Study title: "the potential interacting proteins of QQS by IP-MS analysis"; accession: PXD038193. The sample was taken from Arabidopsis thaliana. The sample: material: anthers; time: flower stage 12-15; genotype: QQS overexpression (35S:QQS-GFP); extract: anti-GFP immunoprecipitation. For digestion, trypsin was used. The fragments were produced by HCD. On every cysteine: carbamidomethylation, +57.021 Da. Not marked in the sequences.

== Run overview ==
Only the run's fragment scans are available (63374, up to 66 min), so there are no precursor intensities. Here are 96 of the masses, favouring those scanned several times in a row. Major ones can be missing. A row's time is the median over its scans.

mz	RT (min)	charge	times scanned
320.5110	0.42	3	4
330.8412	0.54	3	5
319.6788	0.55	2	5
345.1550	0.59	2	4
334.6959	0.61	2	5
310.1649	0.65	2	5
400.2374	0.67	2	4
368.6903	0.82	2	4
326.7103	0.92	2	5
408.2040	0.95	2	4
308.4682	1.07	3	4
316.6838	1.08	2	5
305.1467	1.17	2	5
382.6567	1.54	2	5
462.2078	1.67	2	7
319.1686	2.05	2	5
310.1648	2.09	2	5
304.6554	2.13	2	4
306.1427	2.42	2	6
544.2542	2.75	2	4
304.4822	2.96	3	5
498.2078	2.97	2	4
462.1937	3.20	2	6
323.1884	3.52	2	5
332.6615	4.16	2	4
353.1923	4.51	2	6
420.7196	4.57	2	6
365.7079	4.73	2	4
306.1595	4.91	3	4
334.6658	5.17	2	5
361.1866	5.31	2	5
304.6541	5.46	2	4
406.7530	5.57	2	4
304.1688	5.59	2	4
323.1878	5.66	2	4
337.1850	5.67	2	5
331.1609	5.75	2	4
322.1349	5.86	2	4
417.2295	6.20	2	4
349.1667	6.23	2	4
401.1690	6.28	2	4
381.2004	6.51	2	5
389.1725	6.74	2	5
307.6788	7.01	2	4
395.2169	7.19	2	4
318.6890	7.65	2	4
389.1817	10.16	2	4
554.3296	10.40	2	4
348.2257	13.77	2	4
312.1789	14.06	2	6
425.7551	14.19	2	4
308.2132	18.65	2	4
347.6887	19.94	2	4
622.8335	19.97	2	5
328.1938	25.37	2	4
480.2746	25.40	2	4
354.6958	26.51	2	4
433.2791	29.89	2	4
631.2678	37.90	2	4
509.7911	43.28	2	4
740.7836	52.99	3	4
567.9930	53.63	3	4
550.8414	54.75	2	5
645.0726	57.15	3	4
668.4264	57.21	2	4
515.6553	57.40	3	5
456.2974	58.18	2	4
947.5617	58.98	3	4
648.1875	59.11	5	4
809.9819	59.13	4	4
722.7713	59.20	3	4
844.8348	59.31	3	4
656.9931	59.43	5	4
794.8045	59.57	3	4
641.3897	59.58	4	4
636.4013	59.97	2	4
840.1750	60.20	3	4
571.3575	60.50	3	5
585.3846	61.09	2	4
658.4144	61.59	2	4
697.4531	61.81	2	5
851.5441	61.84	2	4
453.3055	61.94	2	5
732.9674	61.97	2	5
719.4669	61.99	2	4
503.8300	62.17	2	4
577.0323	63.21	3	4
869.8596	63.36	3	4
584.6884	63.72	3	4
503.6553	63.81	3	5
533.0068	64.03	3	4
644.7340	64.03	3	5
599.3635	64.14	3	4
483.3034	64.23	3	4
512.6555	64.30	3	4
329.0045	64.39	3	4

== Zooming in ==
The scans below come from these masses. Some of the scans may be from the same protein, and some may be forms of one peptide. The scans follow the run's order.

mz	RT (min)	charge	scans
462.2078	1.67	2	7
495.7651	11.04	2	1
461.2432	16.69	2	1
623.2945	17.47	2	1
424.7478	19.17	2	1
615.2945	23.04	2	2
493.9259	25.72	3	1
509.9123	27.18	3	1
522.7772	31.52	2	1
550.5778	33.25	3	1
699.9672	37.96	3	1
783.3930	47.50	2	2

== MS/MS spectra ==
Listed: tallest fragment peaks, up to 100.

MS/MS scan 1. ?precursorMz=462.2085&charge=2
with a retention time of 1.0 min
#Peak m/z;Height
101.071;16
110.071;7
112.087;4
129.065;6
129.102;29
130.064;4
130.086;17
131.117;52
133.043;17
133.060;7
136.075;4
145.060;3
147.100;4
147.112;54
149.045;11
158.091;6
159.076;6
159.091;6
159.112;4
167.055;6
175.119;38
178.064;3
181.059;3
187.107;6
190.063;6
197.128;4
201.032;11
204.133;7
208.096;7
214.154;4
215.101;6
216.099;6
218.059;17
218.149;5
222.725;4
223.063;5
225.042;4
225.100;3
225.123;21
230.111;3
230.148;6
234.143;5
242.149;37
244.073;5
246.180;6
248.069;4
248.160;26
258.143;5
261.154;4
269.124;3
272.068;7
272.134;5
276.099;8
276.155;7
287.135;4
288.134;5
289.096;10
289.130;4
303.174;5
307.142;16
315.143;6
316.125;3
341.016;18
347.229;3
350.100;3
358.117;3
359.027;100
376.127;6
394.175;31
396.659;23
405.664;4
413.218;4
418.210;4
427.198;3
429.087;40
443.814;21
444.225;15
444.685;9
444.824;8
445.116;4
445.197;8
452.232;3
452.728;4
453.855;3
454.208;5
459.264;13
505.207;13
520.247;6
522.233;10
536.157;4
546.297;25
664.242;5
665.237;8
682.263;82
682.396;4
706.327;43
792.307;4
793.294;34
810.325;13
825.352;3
Labelled peaks:
147.11 → y1
307.14 → y2
394.18 → y3
522.23 → y4
682.26 → y5
810.33 → y6
405.66 → y6^2+
242.15 → b2
129.10 → y1-H2O
130.09 → y1-NH3
289.13 → y2-H2O
505.21 → y4-NH3
665.24 → y5-NH3
792.31 → y6-H2O
793.29 → y6-NH3
396.66 → y6-H2O^2+
225.12 → b2-NH3
214.15 → a2
358.12 → int. CQS-H2O
376.13 → int. CQS
536.16 → int. CQSC
101.07 → Imm-Q
133.04 → Imm-C(cam)
Hits:
#1 LQCQSCK - high

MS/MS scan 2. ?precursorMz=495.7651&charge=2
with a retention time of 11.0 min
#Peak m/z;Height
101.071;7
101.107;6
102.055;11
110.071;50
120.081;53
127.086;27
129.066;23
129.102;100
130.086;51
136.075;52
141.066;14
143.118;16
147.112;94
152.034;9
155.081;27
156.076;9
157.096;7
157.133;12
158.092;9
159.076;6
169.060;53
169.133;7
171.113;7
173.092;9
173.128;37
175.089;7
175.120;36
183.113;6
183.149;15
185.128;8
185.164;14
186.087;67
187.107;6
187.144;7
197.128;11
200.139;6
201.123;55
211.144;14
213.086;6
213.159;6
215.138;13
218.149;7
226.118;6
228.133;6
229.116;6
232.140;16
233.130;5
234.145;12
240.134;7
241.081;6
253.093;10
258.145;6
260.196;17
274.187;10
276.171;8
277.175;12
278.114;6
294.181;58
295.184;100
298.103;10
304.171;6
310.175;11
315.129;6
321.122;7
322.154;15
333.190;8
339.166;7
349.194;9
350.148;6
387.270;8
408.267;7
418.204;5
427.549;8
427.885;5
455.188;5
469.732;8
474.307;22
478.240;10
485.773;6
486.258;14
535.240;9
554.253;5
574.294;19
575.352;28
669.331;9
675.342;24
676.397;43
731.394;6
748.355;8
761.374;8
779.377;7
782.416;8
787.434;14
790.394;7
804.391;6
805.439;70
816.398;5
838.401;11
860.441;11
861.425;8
Labelled peaks:
175.12 → y1
274.19 → y2
387.27 → y3
474.31 → y4
575.35 → y5
676.40 → y6
805.44 → y7
186.09 → b2
315.13 → b3
787.43 → y7-H2O
169.06 → b2-NH3
298.10 → b3-NH3
158.09 → a2
101.07 → Imm-Q
102.06 → Imm-E
Hits:
#1 GQETTSLVR - high
Probable second peptide in the scan: GPYTGVADGR, 2+, precursor 496.74. Ions: b2 155.08, y2 232.14, y4 418.20, y6 574.29, y7 675.34, y8 838.40

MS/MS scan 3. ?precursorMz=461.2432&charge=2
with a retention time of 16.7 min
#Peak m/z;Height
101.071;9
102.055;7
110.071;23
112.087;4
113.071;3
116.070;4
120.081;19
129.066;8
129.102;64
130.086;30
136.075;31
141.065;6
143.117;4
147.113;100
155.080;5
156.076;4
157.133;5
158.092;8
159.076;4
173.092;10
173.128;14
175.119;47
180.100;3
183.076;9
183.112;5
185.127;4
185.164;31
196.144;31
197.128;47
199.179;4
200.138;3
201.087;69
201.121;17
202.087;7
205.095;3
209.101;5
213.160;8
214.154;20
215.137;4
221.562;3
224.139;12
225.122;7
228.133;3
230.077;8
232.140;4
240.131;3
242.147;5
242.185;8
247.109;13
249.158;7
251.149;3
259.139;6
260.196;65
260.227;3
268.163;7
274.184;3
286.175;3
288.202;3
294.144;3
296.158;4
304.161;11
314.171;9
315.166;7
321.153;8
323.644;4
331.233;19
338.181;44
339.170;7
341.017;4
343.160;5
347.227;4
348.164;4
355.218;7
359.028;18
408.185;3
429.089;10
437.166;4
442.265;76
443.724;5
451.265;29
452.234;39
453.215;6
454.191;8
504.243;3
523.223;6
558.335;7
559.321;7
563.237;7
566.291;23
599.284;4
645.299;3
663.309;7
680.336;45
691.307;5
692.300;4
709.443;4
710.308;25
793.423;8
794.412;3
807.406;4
Labelled peaks:
175.12 → y1
338.18 → y2
451.27 → y3
566.29 → y4
680.34 → y5
793.42 → y6
242.15 → b2
158.09 → y1-NH3
321.15 → y2-NH3
663.31 → y5-NH3
224.14 → b2-H2O
225.12 → b2-NH3
339.17 → b3-NH3
454.19 → b4-NH3
101.07 → a1
214.15 → a2
452.23 → precursor-H2O^2+
343.16 → int. LND
112.09 → Imm-R-NH3
136.08 → Imm-Y
Hits:
#1 QLNDIYR - high

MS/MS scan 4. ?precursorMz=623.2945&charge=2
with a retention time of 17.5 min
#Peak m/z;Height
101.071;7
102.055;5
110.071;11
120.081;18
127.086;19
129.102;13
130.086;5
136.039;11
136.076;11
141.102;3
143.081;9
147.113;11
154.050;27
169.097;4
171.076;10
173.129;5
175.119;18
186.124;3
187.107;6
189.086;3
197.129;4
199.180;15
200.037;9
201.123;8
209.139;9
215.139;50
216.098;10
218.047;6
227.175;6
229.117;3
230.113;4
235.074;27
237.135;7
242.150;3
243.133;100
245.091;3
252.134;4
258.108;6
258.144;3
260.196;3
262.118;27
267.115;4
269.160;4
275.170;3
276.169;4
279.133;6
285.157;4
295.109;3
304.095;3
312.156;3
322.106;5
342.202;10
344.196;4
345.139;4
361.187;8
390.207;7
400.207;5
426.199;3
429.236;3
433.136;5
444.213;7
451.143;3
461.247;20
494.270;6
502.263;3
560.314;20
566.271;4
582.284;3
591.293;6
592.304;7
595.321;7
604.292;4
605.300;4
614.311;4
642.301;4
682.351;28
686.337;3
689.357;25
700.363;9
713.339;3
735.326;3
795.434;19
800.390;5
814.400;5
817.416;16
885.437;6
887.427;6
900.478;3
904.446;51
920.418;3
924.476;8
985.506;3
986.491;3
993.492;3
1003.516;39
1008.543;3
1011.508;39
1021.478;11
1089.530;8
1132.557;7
Labelled peaks:
175.12 → y1
494.27 → y4
595.32 → y5
682.35 → y6
795.43 → y7
924.48 → y8
1011.51 → y9
235.07 → b2
322.11 → b3
993.49 → y9-H2O
171.08 → b2-CH4SO
258.11 → b3-CH4SO
304.10 → b3-H2O
433.14 → b4-H2O
591.29 → precursor-CH4SO^2+
102.06 → Imm-E
136.08 → Imm-Y
Hits:
#1 SM[+15.9949]SELSTGYVR - high
Probable second peptide in the scan: IEVSQEVANTR, 2+, precursor 623.32. Ions: b2 243.13, b3 342.20, y3 390.21, b4 429.24, y4 461.25, y5 560.31, b6 686.34, y6 689.36, y7 817.42, y8 904.45, y9 1003.52, y10 1132.56

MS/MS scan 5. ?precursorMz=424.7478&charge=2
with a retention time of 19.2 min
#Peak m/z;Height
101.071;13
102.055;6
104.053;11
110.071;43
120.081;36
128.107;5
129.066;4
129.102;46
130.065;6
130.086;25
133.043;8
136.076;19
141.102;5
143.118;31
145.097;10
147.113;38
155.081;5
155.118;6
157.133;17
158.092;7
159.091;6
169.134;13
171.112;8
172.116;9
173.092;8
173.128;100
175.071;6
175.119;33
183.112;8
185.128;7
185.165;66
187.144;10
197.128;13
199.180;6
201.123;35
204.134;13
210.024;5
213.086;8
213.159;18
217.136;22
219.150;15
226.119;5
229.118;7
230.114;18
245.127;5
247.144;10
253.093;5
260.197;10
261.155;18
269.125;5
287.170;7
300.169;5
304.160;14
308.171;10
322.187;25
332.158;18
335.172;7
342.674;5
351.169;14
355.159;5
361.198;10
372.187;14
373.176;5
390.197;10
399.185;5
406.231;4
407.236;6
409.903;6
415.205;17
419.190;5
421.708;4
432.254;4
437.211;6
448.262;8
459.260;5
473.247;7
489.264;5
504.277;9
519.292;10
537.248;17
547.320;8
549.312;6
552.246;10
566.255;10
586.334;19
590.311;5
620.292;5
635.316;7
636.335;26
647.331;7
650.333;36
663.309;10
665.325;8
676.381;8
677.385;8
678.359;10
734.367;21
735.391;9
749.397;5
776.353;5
Labelled peaks:
147.11 → y1
261.16 → y2
390.20 → y3
489.26 → y4
636.34 → y5
735.39 → y6
213.16 → b2
129.10 → y1-H2O
130.09 → y1-NH3
372.19 → y3-H2O
373.18 → y3-NH3
185.17 → a2
102.06 → Imm-E
120.08 → Imm-F
Hits:
#1 IVFVENK - fairly high
#2 LVFVENK - very low

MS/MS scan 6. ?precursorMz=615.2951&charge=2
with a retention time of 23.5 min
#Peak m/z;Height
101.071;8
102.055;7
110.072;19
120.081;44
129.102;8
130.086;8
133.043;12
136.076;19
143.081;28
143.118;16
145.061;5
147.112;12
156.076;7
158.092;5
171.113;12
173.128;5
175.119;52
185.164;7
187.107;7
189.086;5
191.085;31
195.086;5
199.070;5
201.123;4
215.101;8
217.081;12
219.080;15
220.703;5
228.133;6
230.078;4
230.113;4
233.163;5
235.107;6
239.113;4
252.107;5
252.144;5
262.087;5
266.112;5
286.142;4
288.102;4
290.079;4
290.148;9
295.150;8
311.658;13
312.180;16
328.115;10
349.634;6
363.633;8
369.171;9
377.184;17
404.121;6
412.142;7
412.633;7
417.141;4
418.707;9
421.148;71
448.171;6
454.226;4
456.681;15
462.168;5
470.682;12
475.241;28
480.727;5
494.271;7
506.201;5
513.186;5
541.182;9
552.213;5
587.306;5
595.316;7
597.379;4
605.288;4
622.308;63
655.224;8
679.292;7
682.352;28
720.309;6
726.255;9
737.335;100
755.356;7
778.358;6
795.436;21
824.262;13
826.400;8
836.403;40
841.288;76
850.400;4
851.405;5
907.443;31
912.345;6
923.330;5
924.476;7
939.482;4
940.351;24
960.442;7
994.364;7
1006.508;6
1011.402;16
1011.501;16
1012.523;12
Relative to scan 4, the neutral mass is about 16.00 Da lighter. The peaks in common include that scan's y1, y4, y5, y6, y7, y8 and y9. Moved by the same mass: scan 4's b2 to 219.08.
Labelled peaks:
175.12 → y1
494.27 → y4
595.32 → y5
682.35 → y6
795.44 → y7
924.48 → y8
1011.50 → y9
219.08 → b2
158.09 → y1-NH3
907.44 → y8-NH3
454.23 → y8-NH3^2+
288.10 → b3-H2O
417.14 → b4-H2O
191.09 → a2
102.06 → Imm-E
136.08 → Imm-Y
Hits:
#1 SMSELSTGYVR - high
Probable second peptide in the scan: CENHNADVAVDFYHR, 3+, precursor 616.27. Ions: b2 290.08, y2 312.18, b3 404.12, y3 475.24, b4 541.18, y4 622.31, b5 655.22, y5 737.34, y6 836.40, b7 841.29, b8 940.35, y8 1006.51

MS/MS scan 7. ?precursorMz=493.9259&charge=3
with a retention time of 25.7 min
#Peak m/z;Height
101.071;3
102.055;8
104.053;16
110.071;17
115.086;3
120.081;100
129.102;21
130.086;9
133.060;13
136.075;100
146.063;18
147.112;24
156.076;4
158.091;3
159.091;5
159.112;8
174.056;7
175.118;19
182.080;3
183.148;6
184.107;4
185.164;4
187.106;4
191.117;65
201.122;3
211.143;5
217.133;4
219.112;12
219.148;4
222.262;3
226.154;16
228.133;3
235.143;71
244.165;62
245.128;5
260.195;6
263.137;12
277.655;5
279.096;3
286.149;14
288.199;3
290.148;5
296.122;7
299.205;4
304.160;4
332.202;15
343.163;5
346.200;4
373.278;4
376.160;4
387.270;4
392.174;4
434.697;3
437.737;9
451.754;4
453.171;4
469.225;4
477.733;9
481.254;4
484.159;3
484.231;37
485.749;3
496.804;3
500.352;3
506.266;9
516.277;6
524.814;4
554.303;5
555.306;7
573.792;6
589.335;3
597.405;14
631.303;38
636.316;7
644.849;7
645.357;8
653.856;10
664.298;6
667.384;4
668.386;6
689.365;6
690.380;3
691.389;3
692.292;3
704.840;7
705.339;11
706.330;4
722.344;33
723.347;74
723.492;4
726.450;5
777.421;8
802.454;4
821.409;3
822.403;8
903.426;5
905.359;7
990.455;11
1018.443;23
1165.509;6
Labelled peaks:
175.12 → y1
288.20 → y2
387.27 → y3
500.35 → y4
597.41 → y5
299.21 → y5^2+
726.45 → y6
524.81 → y9^2+
589.34 → y10^2+
653.86 → y11^2+
174.06 → b1
158.09 → y1-NH3
644.85 → y11-H2O^2+
146.06 → a1
102.06 → Imm-E
104.05 → Imm-M
110.07 → Imm-H
Hits:
#1 [+42.0106]-MEEGHKEPLVLR - fairly high

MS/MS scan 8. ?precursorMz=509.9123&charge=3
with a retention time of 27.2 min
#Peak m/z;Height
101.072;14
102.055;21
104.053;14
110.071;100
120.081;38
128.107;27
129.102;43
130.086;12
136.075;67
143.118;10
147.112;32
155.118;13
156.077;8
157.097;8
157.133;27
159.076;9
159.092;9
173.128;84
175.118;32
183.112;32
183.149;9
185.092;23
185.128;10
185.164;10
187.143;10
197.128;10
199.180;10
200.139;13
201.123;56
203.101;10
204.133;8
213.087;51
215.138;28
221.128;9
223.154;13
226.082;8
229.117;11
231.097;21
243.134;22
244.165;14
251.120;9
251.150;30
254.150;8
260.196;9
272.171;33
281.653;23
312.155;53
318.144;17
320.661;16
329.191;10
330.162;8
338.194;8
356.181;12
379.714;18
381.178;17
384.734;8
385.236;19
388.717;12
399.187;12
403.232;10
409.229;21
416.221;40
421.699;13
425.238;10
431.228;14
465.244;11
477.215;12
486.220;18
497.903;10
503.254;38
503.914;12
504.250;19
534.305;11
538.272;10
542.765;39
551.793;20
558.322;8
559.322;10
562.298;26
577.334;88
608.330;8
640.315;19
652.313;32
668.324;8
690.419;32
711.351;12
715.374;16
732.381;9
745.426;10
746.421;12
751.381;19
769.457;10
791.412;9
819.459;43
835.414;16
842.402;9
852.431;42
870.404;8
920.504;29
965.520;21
Labelled peaks:
175.12 → y1
416.22 → y4
503.25 → y5
640.32 → y6
320.66 → y6^2+
711.35 → y7
356.18 → y7^2+
421.70 → y8^2+
486.22 → y9^2+
542.77 → y10^2+
477.22 → y9-H2O^2+
226.08 → b2-H2O
668.32 → b6-H2O
870.40 → b8-H2O
101.07 → a1
102.06 → Imm-E
104.05 → Imm-M
110.07 → Imm-H
Hits:
#1 QDSILEMAHSPGSR - high
Probable second peptide in the scan: VTELPGYIK, 2+, precursor 510.29. Ions: y1 147.11, b2 201.12, y2 260.20, b3 330.16, y5 577.33, y6 690.42, y7 819.46, y8 920.50

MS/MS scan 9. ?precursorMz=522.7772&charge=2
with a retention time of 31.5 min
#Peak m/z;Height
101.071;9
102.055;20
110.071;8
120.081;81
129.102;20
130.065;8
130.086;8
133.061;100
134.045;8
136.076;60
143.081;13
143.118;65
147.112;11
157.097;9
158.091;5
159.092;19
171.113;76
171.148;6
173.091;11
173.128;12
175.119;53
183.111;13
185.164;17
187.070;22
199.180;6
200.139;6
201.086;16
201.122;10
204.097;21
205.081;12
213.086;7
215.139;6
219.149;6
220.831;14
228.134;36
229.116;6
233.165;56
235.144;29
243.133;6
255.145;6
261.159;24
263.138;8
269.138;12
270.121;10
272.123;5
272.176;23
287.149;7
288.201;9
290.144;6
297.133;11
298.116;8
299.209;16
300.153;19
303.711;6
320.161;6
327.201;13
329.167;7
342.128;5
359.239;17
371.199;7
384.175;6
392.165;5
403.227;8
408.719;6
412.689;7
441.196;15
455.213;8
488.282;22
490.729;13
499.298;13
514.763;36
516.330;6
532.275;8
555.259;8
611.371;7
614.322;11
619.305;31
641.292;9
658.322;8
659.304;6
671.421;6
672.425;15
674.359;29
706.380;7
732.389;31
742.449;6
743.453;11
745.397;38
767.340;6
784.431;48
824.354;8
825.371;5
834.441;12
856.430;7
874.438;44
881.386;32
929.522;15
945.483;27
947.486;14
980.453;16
Labelled peaks:
175.12 → y1
288.20 → y2
359.24 → y3
488.28 → y4
674.36 → y5
745.40 → y6
874.44 → y7
945.48 → y8
171.11 → b2
300.15 → b3
158.09 → y1-NH3
329.17 → y5-NH3^2+
856.43 → y7-H2O
143.12 → a2
272.12 → int. AEA
102.06 → Imm-E
159.09 → Imm-W
Hits:
#1 VAEAWEALR - high

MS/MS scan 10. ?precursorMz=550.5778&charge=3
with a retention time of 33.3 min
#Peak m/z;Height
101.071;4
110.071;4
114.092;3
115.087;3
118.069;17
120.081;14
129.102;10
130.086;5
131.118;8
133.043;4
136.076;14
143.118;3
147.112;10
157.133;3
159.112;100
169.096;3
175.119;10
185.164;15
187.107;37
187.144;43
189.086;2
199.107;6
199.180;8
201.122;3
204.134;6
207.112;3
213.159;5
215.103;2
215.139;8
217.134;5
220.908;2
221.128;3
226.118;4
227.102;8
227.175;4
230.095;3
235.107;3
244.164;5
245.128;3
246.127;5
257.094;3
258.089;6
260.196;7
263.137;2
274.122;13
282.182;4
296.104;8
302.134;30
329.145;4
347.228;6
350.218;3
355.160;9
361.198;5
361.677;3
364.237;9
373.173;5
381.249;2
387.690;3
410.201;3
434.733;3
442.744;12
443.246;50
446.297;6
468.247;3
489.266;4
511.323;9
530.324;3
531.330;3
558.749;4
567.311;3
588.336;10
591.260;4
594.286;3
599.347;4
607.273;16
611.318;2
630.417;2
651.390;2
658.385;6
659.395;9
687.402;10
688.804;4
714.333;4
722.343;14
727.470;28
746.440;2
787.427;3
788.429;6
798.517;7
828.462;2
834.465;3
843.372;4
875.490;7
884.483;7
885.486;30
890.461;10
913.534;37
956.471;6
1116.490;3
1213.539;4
Labelled peaks:
175.12 → y1
361.20 → y2
714.33 → y5
843.37 → y6
1116.49 → y8
558.75 → y8^2+
1213.54 → y9
607.27 → y9^2+
688.80 → y10^2+
274.12 → b2
246.13 → a2
110.07 → Imm-H
133.04 → Imm-C(cam)
136.08 → Imm-Y
Hits:
#1 ICYPCIESHEWR - fairly high

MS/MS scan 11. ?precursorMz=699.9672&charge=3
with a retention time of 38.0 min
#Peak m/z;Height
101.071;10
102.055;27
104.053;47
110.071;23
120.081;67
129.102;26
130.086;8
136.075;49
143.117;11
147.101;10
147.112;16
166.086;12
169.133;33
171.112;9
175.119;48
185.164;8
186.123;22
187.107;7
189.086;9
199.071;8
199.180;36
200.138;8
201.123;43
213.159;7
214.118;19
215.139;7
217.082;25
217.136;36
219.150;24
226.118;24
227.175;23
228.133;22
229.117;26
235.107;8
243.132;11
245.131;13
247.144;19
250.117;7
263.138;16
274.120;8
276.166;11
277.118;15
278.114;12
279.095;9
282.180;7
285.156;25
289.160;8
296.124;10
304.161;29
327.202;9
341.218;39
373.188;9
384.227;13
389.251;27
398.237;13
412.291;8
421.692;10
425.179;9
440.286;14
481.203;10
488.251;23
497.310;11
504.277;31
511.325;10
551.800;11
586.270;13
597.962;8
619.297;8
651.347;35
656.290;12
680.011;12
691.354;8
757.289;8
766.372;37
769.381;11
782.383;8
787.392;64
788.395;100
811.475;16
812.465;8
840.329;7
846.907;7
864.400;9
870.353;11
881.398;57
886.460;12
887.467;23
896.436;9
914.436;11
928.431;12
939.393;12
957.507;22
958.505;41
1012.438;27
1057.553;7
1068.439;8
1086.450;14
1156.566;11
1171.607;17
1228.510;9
Labelled peaks:
175.12 → y1
276.17 → y2
389.25 → y3
504.28 → y4
651.35 → y5
766.37 → y6
881.40 → y7
1012.44 → y8
1228.51 → y10
229.12 → b2
757.29 → b7
1086.45 → b10
186.12 → y3-H2O^2+
939.39 → b9-H2O
1068.44 → b10-H2O
201.12 → a2
102.06 → Imm-E
104.05 → Imm-M
110.07 → Imm-H
120.08 → Imm-F
Hits:
#1 VEGSHCSLSEMDDFDLTR - high
Probable second peptide in the scan: LINVAVPGTIDER, 2+, precursor 698.89. Ions: b2 227.18, y2 304.16, b3 341.22, b4 440.29, b5 511.33, y7 787.39, y8 886.46

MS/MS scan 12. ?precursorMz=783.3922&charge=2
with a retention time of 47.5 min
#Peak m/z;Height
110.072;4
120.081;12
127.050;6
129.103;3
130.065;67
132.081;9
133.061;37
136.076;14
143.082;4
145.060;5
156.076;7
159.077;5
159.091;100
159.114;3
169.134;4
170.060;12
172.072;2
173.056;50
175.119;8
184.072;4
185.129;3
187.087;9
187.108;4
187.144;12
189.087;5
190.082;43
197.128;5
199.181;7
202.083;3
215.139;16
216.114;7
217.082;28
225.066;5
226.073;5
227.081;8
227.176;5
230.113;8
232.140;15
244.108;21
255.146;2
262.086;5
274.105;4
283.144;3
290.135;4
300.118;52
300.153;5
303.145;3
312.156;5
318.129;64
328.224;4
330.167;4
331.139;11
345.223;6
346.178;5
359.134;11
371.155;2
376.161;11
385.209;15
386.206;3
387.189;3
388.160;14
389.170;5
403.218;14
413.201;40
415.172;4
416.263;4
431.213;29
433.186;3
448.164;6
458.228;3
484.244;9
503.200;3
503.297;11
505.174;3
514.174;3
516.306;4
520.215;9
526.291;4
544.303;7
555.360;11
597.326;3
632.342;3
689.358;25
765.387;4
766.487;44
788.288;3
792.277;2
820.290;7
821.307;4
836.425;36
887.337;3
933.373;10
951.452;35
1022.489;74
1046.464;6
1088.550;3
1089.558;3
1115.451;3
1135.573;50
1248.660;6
Labelled peaks:
175.12 → y1
232.14 → y2
345.22 → y3
416.26 → y4
503.30 → y5
689.36 → y7
836.43 → y8
951.45 → y9
1022.49 → y10
1135.57 → y11
1248.66 → y12
217.08 → b2
318.13 → b3
431.21 → b4
544.30 → b5
300.12 → b3-H2O
413.20 → b4-H2O
526.29 → b5-H2O
597.33 → b6-H2O
189.09 → a2
290.14 → a3
403.22 → a4
516.31 → a5
159.08 → int. SA
185.13 → int. IA
187.14 → int. TI-CO
197.13 → int. TI-H2O
199.18 → int. II-CO
215.14 → int. TI
227.18 → int. II
274.11 → int. GES
300.15 → int. IAD
312.16 → int. DTI-H2O
328.22 → int. TII
330.17 → int. DTI
120.08 → Imm-F
Hits:
#1 TDTIIADFGESAIGR - high

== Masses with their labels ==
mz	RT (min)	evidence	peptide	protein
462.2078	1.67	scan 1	LQCQSCK	RPL36AA
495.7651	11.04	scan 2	GQETTSLVR	hypothetical protein (A0A7G2E2S3)
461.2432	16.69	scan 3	QLNDIYR	CINV2 (or a close relative)
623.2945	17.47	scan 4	SM[+15.9949]SELSTGYVR	CINV2
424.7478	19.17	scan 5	IVFVENK	CRAL-TRIO domain-containing protein (A0A178W2W3)
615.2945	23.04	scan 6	SMSELSTGYVR	CINV2
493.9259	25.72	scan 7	[+42.0106]-MEEGHKEPLVLR	CINV2
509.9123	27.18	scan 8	QDSILEMAHSPGSR	CINV2
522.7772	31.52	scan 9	VAEAWEALR	CINV2
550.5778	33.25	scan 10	ICYPCIESHEWR	CINV2
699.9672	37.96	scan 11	VEGSHCSLSEMDDFDLTR	CINV2
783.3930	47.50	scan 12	TDTIIADFGESAIGR	CINV2 (or a close relative)

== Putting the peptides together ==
- Scans 3, 4, 6, 7, 8, 9, 10, 11 and 12: 8 peptides of Alkaline/neutral invertase CINV2 (CINV2, Q67XD9). These scans cover residues 1-30, 50-74, 93-101, 193-207, 332-338 and 428-439 of its 558 residues. 2 of the peptides could also come from a close relative.